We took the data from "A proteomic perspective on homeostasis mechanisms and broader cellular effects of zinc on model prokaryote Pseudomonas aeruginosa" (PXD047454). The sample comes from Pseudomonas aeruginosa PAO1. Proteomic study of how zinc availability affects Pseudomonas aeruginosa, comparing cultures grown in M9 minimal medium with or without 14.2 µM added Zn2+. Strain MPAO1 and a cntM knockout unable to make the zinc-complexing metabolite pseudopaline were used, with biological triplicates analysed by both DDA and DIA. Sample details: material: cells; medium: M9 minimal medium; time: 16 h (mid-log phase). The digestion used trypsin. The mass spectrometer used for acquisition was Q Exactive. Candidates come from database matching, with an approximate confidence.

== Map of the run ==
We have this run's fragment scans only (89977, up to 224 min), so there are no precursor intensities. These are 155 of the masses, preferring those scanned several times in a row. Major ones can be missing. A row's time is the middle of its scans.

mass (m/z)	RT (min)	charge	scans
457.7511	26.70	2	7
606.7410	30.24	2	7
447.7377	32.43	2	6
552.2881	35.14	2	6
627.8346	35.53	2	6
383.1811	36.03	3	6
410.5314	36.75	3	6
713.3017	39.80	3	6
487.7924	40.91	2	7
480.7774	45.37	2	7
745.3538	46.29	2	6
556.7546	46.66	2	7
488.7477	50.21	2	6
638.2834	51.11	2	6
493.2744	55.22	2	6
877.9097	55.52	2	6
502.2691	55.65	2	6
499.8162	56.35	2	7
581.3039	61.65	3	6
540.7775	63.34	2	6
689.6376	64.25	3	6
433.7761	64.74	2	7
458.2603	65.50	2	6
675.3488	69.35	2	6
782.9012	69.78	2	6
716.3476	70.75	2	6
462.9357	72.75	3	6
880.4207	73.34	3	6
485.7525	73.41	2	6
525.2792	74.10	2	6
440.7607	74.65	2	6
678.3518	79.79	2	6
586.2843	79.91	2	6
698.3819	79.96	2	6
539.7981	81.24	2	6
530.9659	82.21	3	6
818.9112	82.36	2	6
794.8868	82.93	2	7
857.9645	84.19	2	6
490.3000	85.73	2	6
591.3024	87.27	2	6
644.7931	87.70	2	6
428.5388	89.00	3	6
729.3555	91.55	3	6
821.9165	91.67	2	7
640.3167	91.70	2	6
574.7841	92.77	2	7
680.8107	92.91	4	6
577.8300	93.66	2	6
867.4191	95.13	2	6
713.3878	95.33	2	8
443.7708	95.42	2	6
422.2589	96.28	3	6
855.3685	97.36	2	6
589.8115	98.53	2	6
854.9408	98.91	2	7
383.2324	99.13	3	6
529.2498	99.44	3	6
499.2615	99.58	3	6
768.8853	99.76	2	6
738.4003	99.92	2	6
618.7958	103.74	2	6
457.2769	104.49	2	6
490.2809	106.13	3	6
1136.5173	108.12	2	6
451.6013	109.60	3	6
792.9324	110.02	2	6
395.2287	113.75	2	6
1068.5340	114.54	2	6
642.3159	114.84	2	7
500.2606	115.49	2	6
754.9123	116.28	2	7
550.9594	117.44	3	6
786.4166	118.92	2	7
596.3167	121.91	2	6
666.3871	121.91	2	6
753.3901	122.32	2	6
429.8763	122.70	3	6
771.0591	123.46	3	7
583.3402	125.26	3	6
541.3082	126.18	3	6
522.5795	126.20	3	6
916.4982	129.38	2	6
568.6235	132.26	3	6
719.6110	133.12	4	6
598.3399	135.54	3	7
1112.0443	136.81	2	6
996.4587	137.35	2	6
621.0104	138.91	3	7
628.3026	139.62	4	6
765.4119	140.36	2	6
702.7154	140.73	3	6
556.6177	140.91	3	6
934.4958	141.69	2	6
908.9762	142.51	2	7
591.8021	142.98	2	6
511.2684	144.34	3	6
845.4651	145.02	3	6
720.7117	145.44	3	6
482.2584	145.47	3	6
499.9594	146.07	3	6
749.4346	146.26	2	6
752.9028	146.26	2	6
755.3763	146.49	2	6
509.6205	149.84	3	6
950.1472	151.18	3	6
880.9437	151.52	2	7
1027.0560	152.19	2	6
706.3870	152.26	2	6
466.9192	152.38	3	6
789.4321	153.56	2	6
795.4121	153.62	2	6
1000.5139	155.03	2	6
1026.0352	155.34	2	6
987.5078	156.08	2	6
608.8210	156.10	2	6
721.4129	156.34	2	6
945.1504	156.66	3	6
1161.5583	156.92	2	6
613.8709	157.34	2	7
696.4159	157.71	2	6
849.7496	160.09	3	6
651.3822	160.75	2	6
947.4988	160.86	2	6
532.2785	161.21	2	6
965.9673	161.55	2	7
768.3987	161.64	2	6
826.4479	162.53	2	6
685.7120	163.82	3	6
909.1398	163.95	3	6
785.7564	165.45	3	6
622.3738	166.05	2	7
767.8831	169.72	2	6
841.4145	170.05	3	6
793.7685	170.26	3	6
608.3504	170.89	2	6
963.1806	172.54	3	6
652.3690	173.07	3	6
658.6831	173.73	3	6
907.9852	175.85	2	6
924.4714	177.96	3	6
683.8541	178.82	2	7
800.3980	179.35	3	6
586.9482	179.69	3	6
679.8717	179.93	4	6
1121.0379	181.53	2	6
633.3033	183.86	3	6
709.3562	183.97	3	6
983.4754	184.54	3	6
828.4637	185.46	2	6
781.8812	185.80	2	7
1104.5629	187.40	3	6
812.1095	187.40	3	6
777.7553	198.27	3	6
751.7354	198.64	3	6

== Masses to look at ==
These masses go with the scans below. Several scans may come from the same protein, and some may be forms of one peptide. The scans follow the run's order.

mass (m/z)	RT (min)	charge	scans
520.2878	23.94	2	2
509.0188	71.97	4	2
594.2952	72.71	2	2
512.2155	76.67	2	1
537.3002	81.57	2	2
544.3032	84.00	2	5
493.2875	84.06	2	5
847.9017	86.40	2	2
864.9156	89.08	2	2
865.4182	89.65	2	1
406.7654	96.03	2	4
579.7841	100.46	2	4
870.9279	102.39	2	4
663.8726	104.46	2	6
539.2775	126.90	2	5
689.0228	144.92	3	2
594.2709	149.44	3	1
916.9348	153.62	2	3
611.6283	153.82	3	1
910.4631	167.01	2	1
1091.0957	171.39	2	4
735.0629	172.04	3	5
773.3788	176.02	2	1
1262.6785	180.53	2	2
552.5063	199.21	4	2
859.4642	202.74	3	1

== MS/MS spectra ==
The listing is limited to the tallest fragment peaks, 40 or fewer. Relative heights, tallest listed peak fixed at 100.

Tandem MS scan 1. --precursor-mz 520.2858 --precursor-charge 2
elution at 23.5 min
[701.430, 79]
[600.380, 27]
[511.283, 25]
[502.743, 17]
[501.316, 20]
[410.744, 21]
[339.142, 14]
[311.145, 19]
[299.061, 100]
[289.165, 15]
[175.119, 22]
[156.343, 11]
Candidate peptides:
- SGGHTVIVGGR, probability 0.99
Source protein: Glutamate 5-kinase (proB, Q9HVL9)
Annotated peaks:
y1 +R	175.119
y3 +GG	289.165
y5 +IV	501.316
y6 +V	600.380
y7 +T	701.430
b4	339.142
y8-H2O++	410.744
a4	311.145
prec-H2O++	511.283

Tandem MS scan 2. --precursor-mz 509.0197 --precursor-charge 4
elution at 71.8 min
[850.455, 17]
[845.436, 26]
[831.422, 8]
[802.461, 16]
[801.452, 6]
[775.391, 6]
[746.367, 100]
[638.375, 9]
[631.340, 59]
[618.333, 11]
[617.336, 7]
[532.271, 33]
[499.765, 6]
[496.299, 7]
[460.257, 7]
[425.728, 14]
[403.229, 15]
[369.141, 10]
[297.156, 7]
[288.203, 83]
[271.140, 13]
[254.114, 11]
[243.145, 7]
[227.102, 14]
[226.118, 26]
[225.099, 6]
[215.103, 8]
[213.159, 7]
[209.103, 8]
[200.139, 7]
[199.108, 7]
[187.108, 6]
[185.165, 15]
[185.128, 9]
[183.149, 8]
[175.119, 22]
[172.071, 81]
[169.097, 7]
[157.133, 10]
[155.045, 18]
Candidate peptides:
- AKPIQQQPEYPDAAHLAR, probability 0.90
Source protein: Phospho-2-dehydro-3-deoxyheptonate aldolase (PA2843, Q9I000)
Annotated peaks:
y1 +R	175.119
y4 +HLA	496.299
y6 +AA	638.375
y8 +PD	850.455
y8++	425.728
b2 +AK	200.139
Another precursor seems to contribute: GNVDVEDLR, charge 2, m/z 508.75; its peaks: b2 172.071, b3 271.140, y2 288.203, y3 403.229, y4 532.271, y5 631.340, y6 746.367, y7 845.436

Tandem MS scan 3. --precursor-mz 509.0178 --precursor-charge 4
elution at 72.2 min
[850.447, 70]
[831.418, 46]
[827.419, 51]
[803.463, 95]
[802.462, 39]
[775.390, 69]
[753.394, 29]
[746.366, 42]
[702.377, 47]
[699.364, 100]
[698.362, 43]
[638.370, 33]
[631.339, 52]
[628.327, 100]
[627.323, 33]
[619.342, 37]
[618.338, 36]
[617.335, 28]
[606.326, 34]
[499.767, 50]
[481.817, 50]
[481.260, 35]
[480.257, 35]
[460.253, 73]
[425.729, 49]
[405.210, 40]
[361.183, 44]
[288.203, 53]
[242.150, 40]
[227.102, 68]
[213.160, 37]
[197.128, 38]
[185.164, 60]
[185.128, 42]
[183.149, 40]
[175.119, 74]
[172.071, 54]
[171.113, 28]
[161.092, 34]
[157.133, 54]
The same precursor as scan 2 and at about the same time. The peaks in common include that scan's y1, y6, y8 and y8++.
Candidate peptides:
- AKPIQQQPEYPDAAHLAR, probability 0.60
- anything else, probability 0.40
Source protein: Phospho-2-dehydro-3-deoxyheptonate aldolase (PA2843, Q9I000), if the peptide is right
Annotated peaks:
y1 +R	175.119
y6	638.370
y7 +D	753.394
y8 +P	850.447
y8++	425.729
b4-NH3++	197.128

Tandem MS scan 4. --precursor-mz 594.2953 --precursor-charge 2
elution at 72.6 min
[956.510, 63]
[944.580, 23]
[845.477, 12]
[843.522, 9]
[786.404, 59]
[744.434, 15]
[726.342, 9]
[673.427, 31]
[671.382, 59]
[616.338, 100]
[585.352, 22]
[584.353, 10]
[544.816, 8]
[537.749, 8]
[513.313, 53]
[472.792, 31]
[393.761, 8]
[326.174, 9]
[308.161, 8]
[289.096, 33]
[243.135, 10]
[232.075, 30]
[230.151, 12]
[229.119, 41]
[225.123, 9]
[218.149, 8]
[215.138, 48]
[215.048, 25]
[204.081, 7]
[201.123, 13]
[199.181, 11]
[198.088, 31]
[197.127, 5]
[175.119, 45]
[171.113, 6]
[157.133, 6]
Candidate peptides:
- AC[Carbamidomethyl]GLDSAPQLR, probability 0.99
Source protein: Phospho-2-dehydro-3-deoxyheptonate aldolase (PA2843, Q9I000)
Annotated peaks:
y1 +R	175.119
y4 +PQL	513.313
y5 +A	584.353
y6 +S	671.382
y7 +D	786.404
y9 +GL	956.510
b2 +AC[Carbamidomethyl]	232.075
b3 +G	289.096
a2	204.081
internal GL	171.113
internal LD-CO	201.123
internal LD	229.119

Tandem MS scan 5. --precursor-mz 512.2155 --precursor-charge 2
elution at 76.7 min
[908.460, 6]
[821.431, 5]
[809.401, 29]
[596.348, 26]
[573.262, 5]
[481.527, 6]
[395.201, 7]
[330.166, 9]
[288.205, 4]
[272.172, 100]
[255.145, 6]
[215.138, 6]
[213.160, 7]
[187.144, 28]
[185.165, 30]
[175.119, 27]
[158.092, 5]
Candidate peptides:
- DGMFDADPR, probability 0.75
- anything else, probability 0.25
Source protein: Glutamate 5-kinase (proB, Q9HVL9), if the peptide is right
Annotated peaks:
y1 +R	175.119
y2 +P	272.172
y5 +DAD	573.262
y1-NH3	158.092
y2-NH3	255.145

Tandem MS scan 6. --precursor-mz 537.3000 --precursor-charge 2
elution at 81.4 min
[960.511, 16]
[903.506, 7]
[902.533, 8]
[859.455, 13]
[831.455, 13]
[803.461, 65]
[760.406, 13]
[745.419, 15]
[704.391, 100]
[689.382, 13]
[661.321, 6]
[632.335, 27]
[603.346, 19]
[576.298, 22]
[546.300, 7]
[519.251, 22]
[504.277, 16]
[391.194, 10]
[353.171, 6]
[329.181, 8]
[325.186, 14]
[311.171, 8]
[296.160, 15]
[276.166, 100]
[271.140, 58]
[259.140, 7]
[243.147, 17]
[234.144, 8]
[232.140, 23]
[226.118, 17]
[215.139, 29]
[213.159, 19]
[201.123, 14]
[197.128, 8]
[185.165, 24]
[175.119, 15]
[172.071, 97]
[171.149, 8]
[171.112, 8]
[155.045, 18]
Candidate peptides:
- IGSALLTADGR, probability 0.95
Source protein: Glutamate 5-kinase (proB, Q9HVL9)
Annotated peaks:
y1 +R	175.119
y2 +G	232.140
y5 +TAD	519.251
y6 +L	632.335
y7 +L	745.419
y10 +GSA	960.511
b2 +IG	171.112
b4 +SA	329.181
b4-H2O	311.171

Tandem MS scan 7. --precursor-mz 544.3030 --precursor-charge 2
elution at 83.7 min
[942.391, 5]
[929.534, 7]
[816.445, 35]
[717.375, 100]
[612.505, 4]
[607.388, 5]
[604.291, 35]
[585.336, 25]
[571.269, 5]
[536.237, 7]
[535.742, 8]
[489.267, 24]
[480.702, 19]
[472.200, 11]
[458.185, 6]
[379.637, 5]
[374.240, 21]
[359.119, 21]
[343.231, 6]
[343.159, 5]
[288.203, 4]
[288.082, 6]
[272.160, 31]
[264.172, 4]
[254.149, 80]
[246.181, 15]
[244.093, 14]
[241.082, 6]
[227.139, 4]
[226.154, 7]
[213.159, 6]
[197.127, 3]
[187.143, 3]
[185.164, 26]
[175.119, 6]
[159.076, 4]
Candidate peptides:
- GTLVLDDGAVK, probability 0.99
Source protein: Glutamate 5-kinase (proB, Q9HVL9)
Annotated peaks:
y2 +VK	246.181
y4 +GA	374.240
y5 +D	489.267
y6 +D	604.291
y7 +L	717.375
y8 +V	816.445
y9 +L	929.534
b2 +GT	159.076
b3 +L	272.160
b3-H2O	254.149
internal LV-CO	185.164
internal LV	213.159
internal DGA	244.093
internal DDG	288.082
internal DGAV	343.159
internal DDGA	359.119

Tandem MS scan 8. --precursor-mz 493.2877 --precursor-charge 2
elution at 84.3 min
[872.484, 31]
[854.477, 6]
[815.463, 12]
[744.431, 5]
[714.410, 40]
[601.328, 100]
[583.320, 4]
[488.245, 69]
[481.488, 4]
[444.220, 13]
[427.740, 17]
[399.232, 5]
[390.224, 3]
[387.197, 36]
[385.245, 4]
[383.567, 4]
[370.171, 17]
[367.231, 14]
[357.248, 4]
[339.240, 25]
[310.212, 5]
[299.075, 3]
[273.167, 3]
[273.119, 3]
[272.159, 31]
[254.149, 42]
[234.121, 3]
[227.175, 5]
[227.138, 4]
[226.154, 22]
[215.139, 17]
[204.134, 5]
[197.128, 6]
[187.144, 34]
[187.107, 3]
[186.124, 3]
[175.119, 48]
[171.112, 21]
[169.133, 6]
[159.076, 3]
Candidate peptides:
- LGTLLTPDR, probability 0.99
Source protein: Glutamate 5-kinase (proB, Q9HVL9)
Annotated peaks:
y1 +R	175.119
y3 +PD	387.197
y4 +T	488.245
y5 +L	601.328
y6 +L	714.410
y7 +T	815.463
y8 +G	872.484
b2 +LG	171.112
b3 +T	272.159
b4 +L	385.245
y2-NH3	273.119
y3-NH3	370.171
y5-H2O	583.320
y7-H2O++	399.232
y8-H2O	854.477
y8-H2O++	427.740
b3-H2O	254.149
b4-H2O	367.231
a4	357.248
internal GT	159.076
internal TL-CO	187.144
internal TL-H2O	197.128
internal TL	215.139
internal LL	227.175

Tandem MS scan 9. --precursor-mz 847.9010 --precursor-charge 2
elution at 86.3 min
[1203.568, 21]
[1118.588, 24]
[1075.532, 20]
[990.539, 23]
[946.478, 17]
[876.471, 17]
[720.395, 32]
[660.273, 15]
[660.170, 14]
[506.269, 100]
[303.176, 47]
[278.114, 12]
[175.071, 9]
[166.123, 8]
Candidate peptides:
- SSGDETQNGVTLPAYR, probability 0.90
Source protein: Phospho-2-dehydro-3-deoxyheptonate aldolase (PA2843, Q9I000)
Annotated peaks:
y4	506.269
y6 +TL	720.395
y9 +NGV	990.539
y10 +Q	1118.588
b2 +SS	175.071

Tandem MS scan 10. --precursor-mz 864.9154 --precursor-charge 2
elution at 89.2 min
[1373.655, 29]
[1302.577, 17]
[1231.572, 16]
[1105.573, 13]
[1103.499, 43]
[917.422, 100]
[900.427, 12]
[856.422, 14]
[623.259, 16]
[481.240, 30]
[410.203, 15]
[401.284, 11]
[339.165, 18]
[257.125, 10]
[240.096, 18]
Candidate peptides:
- QQVAAQWPQANGSMGR, probability 0.90
Source protein: Penicillin-binding protein activator (PA4423, Q9HVZ2)
Annotated peaks:
y9	917.422
y10 +W	1103.499
y11 +Q	1231.572
y12 +A	1302.577
y13 +A	1373.655
b2 +QQ	257.125
b2-NH3	240.096
b3-NH3	339.165
b4-NH3	410.203
b5-NH3	481.240

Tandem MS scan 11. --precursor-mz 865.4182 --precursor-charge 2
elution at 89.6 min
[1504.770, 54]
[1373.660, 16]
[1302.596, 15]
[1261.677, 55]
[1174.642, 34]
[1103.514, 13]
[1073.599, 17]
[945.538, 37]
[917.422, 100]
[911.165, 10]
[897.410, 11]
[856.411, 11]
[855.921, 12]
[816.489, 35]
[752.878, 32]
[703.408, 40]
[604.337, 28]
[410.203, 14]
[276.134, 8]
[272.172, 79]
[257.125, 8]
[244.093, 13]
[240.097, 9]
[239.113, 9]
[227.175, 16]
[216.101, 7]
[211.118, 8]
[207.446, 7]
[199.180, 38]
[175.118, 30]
Candidate peptides:
- QQVAAQWPQANGSMGR at M+1, probability 0.90
Source protein: Penicillin-binding protein activator (PA4423, Q9HVZ2)
Annotated peaks:
y1 +R	175.118
y9	917.422
y10 +W	1103.514
y12 +AQ	1302.596
y13 +A	1373.660
b2 +QQ	257.125
b2-H2O	239.113
b2-NH3	240.097
b4-NH3	410.203
prec-H2O++	855.921
prec-NH3++	856.411

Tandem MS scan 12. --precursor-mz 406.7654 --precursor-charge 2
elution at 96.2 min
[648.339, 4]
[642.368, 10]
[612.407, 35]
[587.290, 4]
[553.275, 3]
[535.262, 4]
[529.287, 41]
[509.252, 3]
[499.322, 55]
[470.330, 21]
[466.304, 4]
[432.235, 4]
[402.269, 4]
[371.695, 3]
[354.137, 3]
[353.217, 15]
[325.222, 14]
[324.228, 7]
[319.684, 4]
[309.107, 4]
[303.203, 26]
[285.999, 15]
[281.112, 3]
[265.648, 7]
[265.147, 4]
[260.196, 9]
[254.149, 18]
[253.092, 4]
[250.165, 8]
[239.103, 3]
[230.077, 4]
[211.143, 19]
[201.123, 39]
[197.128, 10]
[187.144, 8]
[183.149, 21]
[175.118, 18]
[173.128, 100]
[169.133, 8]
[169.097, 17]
Candidate peptides:
- SLLPVGVK, probability 0.99
Source protein: Glutamate 5-kinase (proB, Q9HVL9)
Annotated peaks:
y3 +GVK	303.203
y4 +V	402.269
y5 +P	499.322
y5++	250.165
y6 +L	612.407
b2 +SL	201.123
a2	173.128
internal PV-CO	169.133
internal LP-CO	183.149
internal PV	197.128
internal LP	211.143
internal PVG	254.149
internal LLP	324.228
internal PVGV	353.217

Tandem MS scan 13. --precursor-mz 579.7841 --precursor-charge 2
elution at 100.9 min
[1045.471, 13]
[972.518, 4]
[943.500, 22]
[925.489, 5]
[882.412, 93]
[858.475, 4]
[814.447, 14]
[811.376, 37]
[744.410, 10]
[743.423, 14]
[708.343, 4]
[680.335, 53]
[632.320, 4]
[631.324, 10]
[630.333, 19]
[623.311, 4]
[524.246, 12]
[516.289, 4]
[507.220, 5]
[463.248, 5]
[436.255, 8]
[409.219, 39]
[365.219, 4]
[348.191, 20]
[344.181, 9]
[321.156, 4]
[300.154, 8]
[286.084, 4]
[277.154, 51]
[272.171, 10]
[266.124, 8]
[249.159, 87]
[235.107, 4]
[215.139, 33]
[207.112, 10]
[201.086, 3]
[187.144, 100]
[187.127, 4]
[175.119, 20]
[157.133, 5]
Candidate peptides:
- LYAMGVDAYR, probability 0.99
Source protein: Penicillin-binding protein activator (PA4423, Q9HVZ2)
Annotated peaks:
y1 +R	175.119
y3 +AY	409.219
y4 +D	524.246
y5 +V	623.311
y6 +G	680.335
y7 +M	811.376
y8 +A	882.412
y9 +Y	1045.471
b2 +LY	277.154
b3 +A	348.191
y2-NH3	321.156
y4-NH3	507.220
a2	249.159
internal YA-CO	207.112
internal YA	235.107
Another precursor seems to contribute: TLEALGHAFAK, charge 2, m/z 579.32; its peaks: b2 215.139, b3 344.181, y3 365.219, y4 436.255, y6 630.333, y7 743.423, y9 943.500

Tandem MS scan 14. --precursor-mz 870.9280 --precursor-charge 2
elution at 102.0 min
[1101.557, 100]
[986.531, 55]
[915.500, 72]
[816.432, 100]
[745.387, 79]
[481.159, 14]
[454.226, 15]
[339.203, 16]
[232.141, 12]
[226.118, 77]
Candidate peptides:
- ADDPQLDAVAGGSAGALGR, probability 0.90
Source protein: Glutamate 5-kinase (proB, Q9HVL9)
Annotated peaks:
y2 +GR	232.141
y9	745.387
y10 +A	816.432
y11 +V	915.500
y12 +A	986.531
y13 +D	1101.557
internal PQ	226.118
internal PQL	339.203
internal DPQL	454.226

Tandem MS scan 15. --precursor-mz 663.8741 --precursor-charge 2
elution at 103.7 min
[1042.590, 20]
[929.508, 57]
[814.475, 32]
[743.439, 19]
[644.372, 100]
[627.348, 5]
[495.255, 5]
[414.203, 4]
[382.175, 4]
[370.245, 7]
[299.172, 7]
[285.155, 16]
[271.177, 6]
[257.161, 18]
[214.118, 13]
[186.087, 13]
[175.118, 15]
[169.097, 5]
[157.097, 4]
Candidate peptides:
- VGGALDAVPASITR, probability 0.99
Source protein: Outer membrane protein CzcC (czcC, Q9I0W0)
Annotated peaks:
y1 +R	175.118
y6	644.372
y7 +V	743.439
y8 +A	814.475
y9 +D	929.508
y10 +L	1042.590
b2 +VG	157.097
b3 +G	214.118
b4 +A	285.155
y6-NH3	627.348
b6-H2O	495.255
a4	257.161
internal PA	169.097
internal GGA	186.087
internal GGAL	299.172

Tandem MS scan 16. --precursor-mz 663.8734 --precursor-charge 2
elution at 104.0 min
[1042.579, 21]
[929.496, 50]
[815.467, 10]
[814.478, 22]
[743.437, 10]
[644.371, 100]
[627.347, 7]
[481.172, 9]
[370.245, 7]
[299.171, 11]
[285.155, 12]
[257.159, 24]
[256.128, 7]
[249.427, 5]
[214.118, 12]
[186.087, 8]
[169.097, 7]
The same precursor as scan 15 and at about the same time. The peaks in common include scan 15's b3, b4, y6, y7, y8, y9 and y10.
Candidate peptides:
- VGGALDAVPASITR, probability 0.90
Source protein: Outer membrane protein CzcC (czcC, Q9I0W0)
Annotated peaks:
y6	644.371
y7 +V	743.437
y8 +A	814.478
y9 +D	929.496
y10 +L	1042.579
b3 +VGG	214.118
b4 +A	285.155
y6-NH3	627.347
a4	257.159
internal PA	169.097
internal GGA	186.087
internal PAS	256.128
internal GGAL	299.171

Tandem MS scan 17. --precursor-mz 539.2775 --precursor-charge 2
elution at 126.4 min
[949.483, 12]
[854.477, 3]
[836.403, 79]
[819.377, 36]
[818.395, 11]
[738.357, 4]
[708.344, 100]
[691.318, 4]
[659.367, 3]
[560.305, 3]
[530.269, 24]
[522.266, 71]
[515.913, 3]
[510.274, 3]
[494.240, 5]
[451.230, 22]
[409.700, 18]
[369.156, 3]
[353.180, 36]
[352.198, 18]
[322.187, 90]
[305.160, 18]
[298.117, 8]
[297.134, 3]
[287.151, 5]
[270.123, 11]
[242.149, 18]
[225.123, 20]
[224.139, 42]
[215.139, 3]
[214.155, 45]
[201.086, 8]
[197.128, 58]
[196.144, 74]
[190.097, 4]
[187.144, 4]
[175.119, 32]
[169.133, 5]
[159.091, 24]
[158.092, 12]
Candidate peptides:
- QLQWAEFR, probability 0.99
Source protein: Penicillin-binding protein activator (PA4423, Q9HVZ2)
Annotated peaks:
y1 +R	175.119
y2 +F	322.187
y3 +E	451.230
y4 +A	522.266
y5 +W	708.344
y6 +Q	836.403
y7 +L	949.483
b2 +QL	242.149
y1-NH3	158.092
y2-NH3	305.160
y5-NH3	691.318
y6-H2O	818.395
y6-NH3	819.377
y6-H2O++	409.700
b2-H2O	224.139
b2-NH3	225.123
b3-H2O	352.198
b3-NH3	353.180
b6-H2O	738.357
a2	214.155
prec-H2O++	530.269
internal AE	201.086
imm(W)	159.091

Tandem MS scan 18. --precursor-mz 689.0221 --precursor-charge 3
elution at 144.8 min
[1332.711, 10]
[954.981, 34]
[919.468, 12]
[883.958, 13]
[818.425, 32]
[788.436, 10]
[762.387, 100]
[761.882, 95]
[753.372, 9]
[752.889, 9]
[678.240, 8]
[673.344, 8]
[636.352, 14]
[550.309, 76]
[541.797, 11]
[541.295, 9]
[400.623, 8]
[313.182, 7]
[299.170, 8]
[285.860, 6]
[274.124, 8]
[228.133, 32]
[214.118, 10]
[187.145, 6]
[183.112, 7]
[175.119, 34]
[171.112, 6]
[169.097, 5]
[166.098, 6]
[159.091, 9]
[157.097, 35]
Candidate peptides:
- VGAAIAMLYHLYRGSSEAR, probability 0.90
Source protein: Uncharacterized protein (GUL26_34735, A0A1V0M6D0)
Annotated peaks:
y1 +R	175.119
y7	762.387
y15++	883.958
y16++ +A	919.468
y17++ +A	954.981
b2 +VG	157.097
b3 +A	228.133
b4 +A	299.170

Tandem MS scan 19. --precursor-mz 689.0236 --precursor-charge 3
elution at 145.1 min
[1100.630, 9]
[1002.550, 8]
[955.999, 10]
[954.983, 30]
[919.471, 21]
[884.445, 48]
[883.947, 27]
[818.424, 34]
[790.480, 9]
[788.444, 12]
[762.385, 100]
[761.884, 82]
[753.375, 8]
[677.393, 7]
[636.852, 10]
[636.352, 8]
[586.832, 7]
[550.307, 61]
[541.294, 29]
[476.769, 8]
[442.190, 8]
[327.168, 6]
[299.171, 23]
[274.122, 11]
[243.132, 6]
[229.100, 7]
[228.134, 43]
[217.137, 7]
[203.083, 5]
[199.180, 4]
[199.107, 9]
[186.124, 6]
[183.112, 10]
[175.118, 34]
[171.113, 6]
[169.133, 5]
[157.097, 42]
The same precursor as scan 18 and at about the same time. Shared peaks include scan 18's b2, b3, b4, y1, y7, y15++, y16++ and y17++.
Candidate peptides:
- VGAAIAMLYHLYRGSSEAR, probability 0.90
Source protein: Uncharacterized protein (GUL26_34735, A0A1V0M6D0)
Annotated peaks:
y1 +R	175.118
y7	762.385
y15++	883.947
y16++ +A	919.471
y17++ +A	954.983
b2 +VG	157.097
b3 +A	228.134
b4 +A	299.171
internal AM	203.083
y15++ M+1	884.445

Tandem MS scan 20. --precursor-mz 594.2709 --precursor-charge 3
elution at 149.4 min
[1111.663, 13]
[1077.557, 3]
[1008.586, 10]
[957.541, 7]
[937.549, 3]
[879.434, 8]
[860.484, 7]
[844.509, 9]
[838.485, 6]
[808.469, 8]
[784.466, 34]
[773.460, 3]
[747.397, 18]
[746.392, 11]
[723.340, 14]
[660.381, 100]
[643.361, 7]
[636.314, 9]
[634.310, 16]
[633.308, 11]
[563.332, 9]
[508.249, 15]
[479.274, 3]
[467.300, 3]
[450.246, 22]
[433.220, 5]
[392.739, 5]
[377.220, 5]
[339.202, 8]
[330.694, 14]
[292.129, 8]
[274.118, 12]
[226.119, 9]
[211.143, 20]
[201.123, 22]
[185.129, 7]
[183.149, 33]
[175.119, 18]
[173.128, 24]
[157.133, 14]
Candidate peptides: no reliable match

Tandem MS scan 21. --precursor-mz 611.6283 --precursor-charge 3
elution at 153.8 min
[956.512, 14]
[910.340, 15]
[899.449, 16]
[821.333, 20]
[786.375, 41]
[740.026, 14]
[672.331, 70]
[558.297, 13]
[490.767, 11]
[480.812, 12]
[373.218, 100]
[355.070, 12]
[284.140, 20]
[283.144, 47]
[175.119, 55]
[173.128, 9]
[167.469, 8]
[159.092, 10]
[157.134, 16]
Candidate peptides:
- FC[Carbamidomethyl]ETPWLLNPSDPTR, probability 0.90
Source protein: Penicillin-binding protein activator (PA4423, Q9HVZ2)
Annotated peaks:
y1 +R	175.119
y3 +PT	373.218
y6 +PSD	672.331
y7 +N	786.375
y8 +L	899.449
b6	821.333
internal PW	284.140
imm(W)	159.092

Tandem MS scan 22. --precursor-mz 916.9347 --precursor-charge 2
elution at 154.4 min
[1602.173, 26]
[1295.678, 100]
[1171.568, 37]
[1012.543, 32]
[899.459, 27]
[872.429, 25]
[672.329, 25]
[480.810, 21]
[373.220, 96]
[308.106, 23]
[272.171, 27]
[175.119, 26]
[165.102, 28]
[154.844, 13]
Same neutral mass as scan 21, at another charge. Shared peaks include that scan's y1, y3, y6 and y8.
Candidate peptides:
- FC[Carbamidomethyl]ETPWLLNPSDPTR, probability 0.99
Source protein: Penicillin-binding protein activator (PA4423, Q9HVZ2)
Annotated peaks:
y1 +R	175.119
y3 +PT	373.220
y6 +PSD	672.329
y8 +LN	899.459
y9 +L	1012.543
y11 +PW	1295.678
b2 +FC[Carbamidomethyl]	308.106

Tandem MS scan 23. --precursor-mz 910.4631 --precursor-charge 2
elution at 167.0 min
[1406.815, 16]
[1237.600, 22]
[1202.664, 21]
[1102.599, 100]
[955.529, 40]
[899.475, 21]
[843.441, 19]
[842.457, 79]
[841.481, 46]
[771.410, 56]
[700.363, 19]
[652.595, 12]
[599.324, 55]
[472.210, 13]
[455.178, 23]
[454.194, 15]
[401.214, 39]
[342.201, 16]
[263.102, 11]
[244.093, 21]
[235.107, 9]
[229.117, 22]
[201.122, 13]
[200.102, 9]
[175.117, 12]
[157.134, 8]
Candidate peptides:
- QDIDFVFLAATPQQAR, probability 0.90
Source protein: Penicillin-binding protein activator (PA4423, Q9HVZ2)
Annotated peaks:
y1 +R	175.117
y5	599.324
y6 +T	700.363
y7 +A	771.410
y8 +A	842.457
y9 +L	955.529
y10 +F	1102.599
b2 +QD	244.093
b4 +ID	472.210
b4-H2O	454.194
b4-NH3	455.178
internal QA	200.102
internal DI-CO	201.122
internal DI	229.117
internal DF-CO	235.107
internal DF	263.102

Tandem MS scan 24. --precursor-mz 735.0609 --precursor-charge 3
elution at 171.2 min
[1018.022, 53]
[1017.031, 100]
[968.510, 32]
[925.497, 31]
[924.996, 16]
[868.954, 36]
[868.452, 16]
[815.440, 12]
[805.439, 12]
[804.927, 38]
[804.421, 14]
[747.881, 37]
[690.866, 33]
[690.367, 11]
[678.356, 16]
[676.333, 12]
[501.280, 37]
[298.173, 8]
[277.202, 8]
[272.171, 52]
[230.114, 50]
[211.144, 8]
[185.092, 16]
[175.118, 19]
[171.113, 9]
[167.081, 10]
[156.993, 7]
Candidate peptides:
- AVPSLQIDGLTGTLSLNPTQR plus a sodium ion in place of a proton (+21.982 Da), site not determined, probability 0.40
- anything else, probability 0.60
Source protein: Penicillin-binding protein activator (PA4423, Q9HVZ2), if the peptide is right
Annotated peaks:
y1 +R	175.118
y4 +PTQ	501.280
y7 +SLN	815.440
y14++	747.881
y15++ +I	804.421
y16++ +Q	868.452
y17++ +L	924.996
y18++ +S	968.510
y19++ +P	1017.031
y19+++	678.356
b2 +AV	171.113
internal PS-H2O	167.081
internal PS	185.092
internal TQ	230.114
y17++ M+1	925.497

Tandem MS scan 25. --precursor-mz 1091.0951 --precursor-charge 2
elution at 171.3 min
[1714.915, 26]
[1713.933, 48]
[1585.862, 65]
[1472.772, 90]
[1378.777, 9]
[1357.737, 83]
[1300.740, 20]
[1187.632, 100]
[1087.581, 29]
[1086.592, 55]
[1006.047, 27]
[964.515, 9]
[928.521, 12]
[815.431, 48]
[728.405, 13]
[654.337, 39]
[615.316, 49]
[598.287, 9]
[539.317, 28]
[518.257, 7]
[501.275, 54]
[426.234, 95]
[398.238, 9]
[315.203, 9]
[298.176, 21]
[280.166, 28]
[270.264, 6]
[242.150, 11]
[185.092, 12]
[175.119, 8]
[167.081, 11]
Candidate peptides:
- AVPSLQIDGLTGTLSLNPTQR, probability 0.99
Source protein: Penicillin-binding protein activator (PA4423, Q9HVZ2)
Annotated peaks:
y1 +R	175.119
y4 +PTQ	501.275
y5 +N	615.316
y6 +L	728.405
y7 +S	815.431
y8 +L	928.521
y10 +GT	1086.592
y11 +T	1187.632
y12 +L	1300.740
y13 +G	1357.737
y14 +D	1472.772
y15 +I	1585.862
y16 +Q	1713.933
y19++ +PSL	1006.047
y5-NH3	598.287
internal PS-H2O	167.081
internal PS	185.092
internal LQ	242.150
internal PSL-H2O	280.166
internal PSL	298.176
internal PSLQ	426.234
internal PSLQI	539.317

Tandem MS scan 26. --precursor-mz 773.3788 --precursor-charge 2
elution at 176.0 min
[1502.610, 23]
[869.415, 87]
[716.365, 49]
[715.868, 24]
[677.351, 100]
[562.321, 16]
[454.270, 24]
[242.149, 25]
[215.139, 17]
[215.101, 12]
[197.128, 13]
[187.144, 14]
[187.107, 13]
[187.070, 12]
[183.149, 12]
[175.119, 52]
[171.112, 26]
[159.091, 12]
Candidate peptides: no reliable match

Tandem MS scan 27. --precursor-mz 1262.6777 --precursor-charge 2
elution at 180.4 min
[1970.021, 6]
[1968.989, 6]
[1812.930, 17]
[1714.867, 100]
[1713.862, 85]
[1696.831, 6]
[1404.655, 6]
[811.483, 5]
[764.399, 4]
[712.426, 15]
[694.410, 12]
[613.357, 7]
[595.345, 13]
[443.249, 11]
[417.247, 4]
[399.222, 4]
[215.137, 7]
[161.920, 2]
Candidate peptides:
- TLVELGVVPVINENDTVVTDEIR, probability 0.90
Source protein: Glutamate 5-kinase (proB, Q9HVL9)
Annotated peaks:
y3 +EIR	417.247
y12	1404.655
y15 +PVI	1713.862
y16 +V	1812.930
y18 +GV	1968.989
b2 +TL	215.137
b4 +VE	443.249
b6 +LG	613.357
b7 +V	712.426
b8 +V	811.483
y15-NH3	1696.831
b6-H2O	595.345
b7-H2O	694.410
internal VELG	399.222
y15 M+1	1714.867

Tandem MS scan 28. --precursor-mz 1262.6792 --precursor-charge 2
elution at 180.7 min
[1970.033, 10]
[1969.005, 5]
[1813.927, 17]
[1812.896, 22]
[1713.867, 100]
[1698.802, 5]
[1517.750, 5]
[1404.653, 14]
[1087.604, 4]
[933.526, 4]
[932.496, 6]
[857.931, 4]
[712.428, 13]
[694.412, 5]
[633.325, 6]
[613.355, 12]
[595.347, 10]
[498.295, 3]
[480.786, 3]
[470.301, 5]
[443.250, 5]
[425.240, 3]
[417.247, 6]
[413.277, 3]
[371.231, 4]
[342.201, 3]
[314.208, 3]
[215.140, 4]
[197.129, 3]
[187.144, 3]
Same precursor as scan 27 and at about the same time. Shared peaks include that scan's b2, b4, b6, b7, y3, y12, y15 and y18.
Candidate peptides:
- TLVELGVVPVINENDTVVTDEIR, probability 0.99
Source protein: Glutamate 5-kinase (proB, Q9HVL9)
Annotated peaks:
y3 +EIR	417.247
y5 +TD	633.325
y8 +TVV	932.496
y12	1404.653
y13 +I	1517.750
y15 +PV	1713.867
y18 +GVV	1969.005
b2 +TL	215.140
b3 +V	314.208
b4 +E	443.250
b6 +LG	613.355
b7 +V	712.428
b2-H2O	197.129
b4-H2O	425.240
b6-H2O	595.347
b7-H2O	694.412
a2	187.144
internal LVE	342.201

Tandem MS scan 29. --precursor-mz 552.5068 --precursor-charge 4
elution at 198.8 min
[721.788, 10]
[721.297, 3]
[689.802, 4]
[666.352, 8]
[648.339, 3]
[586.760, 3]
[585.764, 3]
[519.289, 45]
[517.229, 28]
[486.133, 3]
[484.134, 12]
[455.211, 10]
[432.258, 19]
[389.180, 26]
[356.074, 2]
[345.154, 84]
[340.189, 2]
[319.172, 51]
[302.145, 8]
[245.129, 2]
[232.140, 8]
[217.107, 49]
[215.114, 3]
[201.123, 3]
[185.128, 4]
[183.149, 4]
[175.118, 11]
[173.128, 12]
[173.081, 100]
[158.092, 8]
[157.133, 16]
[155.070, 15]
Candidate peptides:
- AIHYEC[Carbamidomethyl]PMGIEYHSISSGR, probability 0.85
- anything else, probability 0.15
Source protein: WYL domain-containing protein (A0A894X5X3)
Annotated peaks:
y1 +R	175.118
y2 +G	232.140
y3 +S	319.172
y5 +IS	519.289
b2 +AI	185.128
b10++	586.760
y1-NH3	158.092
y2-NH3	215.114
y3-NH3	302.145
y4-NH3	389.180
a2	157.133

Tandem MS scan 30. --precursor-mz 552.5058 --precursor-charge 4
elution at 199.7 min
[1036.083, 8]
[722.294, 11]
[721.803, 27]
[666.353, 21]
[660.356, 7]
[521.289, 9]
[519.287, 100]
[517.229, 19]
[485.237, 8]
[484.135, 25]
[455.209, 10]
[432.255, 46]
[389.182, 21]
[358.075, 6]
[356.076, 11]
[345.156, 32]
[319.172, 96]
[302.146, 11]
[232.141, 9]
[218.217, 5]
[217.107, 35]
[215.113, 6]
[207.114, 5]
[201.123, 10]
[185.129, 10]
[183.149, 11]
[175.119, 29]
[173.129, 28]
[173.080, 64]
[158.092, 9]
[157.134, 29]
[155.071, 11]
Same precursor as scan 29. Shared peaks include scan 29's b2, y1, y2, y3 and y5.
Candidate peptides:
- AIHYEC[Carbamidomethyl]PMGIEYHSISSGR, probability 0.90
Source protein: WYL domain-containing protein (A0A894X5X3)
Annotated peaks:
y1 +R	175.119
y2 +G	232.141
y3 +S	319.172
y5 +IS	519.287
b2 +AI	185.129
y1-NH3	158.092
y2-NH3	215.113
y3-NH3	302.146
y4-NH3	389.182
a2	157.134
internal SI-CO	173.129
internal SI	201.123

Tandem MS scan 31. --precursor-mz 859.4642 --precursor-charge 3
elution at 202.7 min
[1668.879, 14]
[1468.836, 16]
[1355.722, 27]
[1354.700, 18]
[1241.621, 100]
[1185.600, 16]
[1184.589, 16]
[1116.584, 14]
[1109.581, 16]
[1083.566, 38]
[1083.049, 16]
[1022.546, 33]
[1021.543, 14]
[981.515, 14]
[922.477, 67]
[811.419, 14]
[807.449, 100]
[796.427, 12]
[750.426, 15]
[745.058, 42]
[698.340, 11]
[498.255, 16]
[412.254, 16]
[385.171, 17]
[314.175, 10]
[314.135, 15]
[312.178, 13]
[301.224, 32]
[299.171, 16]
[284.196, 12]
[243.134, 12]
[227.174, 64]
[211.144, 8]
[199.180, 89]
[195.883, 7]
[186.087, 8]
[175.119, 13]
Candidate peptides:
- ILGQPTDAIEALLGYVDGPELVHR, probability 0.99
Source protein: Glutamate 5-kinase (proB, Q9HVL9)
Annotated peaks:
y1 +R	175.119
y2 +H	312.178
y6	750.426
y7 +G	807.449
y8 +D	922.477
y9 +V	1021.543
y10 +Y	1184.589
y11 +G	1241.621
y12 +L	1354.700
y20++	1083.049
b2 +IL	227.174
b3 +G	284.196
b4 +Q	412.254
b8	796.427
b11 +IEA	1109.581
a2	199.180
internal GQ	186.087
internal IE	243.134
internal LGQ	299.171
internal PTD	314.135
internal PTDA	385.171
internal PTDAI	498.255
y10 M+1	1185.600

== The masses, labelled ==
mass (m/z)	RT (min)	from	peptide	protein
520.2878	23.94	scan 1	SGGHTVIVGGR	proB
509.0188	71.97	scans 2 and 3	AKPIQQQPEYPDAAHLAR	Phospho-2-dehydro-3-deoxyheptonate aldolase (Q9I000)
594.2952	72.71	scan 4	AC[Carbamidomethyl]GLDSAPQLR	Phospho-2-dehydro-3-deoxyheptonate aldolase (Q9I000)
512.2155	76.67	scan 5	DGMFDADPR (uncertain)	proB, if the peptide is right
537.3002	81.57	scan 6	IGSALLTADGR	proB
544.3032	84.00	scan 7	GTLVLDDGAVK	proB
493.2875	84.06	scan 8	LGTLLTPDR	proB
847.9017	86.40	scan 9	SSGDETQNGVTLPAYR	Phospho-2-dehydro-3-deoxyheptonate aldolase (Q9I000)
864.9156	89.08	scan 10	QQVAAQWPQANGSMGR	Penicillin-binding protein activator (Q9HVZ2)
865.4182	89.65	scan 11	QQVAAQWPQANGSMGR at M+1	Penicillin-binding protein activator (Q9HVZ2)
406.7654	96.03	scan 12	SLLPVGVK	proB
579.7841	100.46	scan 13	LYAMGVDAYR	Penicillin-binding protein activator (Q9HVZ2)
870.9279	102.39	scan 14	ADDPQLDAVAGGSAGALGR	proB
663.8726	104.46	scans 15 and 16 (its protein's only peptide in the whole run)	VGGALDAVPASITR	czcC (rests on one peptide)
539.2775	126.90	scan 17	QLQWAEFR	Penicillin-binding protein activator (Q9HVZ2)
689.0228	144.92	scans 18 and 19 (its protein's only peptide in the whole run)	VGAAIAMLYHLYRGSSEAR	Uncharacterized protein (A0A1V0M6D0) (rests on one peptide)
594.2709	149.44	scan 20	unassigned	-
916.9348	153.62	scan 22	FC[Carbamidomethyl]ETPWLLNPSDPTR	Penicillin-binding protein activator (Q9HVZ2)
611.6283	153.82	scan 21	FC[Carbamidomethyl]ETPWLLNPSDPTR	Penicillin-binding protein activator (Q9HVZ2)
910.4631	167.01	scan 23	QDIDFVFLAATPQQAR	Penicillin-binding protein activator (Q9HVZ2)
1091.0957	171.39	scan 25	AVPSLQIDGLTGTLSLNPTQR	Penicillin-binding protein activator (Q9HVZ2)
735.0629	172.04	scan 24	AVPSLQIDGLTGTLSLNPTQR and a sodium ion in place of a proton (+21.982 Da), position not fixed by the fragments (only a guess)	Penicillin-binding protein activator (Q9HVZ2), if the peptide is right
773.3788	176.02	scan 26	unassigned	-
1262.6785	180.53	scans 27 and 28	TLVELGVVPVINENDTVVTDEIR	proB
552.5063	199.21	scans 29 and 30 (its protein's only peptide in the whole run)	AIHYEC[Carbamidomethyl]PMGIEYHSISSGR	WYL domain-containing protein (A0A894X5X3) (rests on one peptide)
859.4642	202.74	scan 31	ILGQPTDAIEALLGYVDGPELVHR	proB

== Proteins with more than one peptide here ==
- Scans 1, 6, 7, 8, 12, 14, 27, 28 and 31: 8 peptides of Glutamate 5-kinase (proB, Q9HVL9). These scans cover residues 15-25, 127-149, 197-215, 231-241, 255-263, 281-291, 299-306 and 343-366 of its 372 residues. Scan 5 may belong here too.
- Scans 2, 4 and 9: 3 peptides of Phospho-2-dehydro-3-deoxyheptonate aldolase (PA2843, Q9I000). These scans cover residues 12-29, 118-133 and 215-225 of its 448 residues. Scan 3 may belong here too.
- Scans 10, 11, 13, 17, 21, 22, 23 and 25: 6 peptides of Penicillin-binding protein activator (PA4423, Q9HVZ2). These scans cover residues 456-471, 511-551, 561-581 and 585-592 of its 604 residues. Scan 24 may belong here too.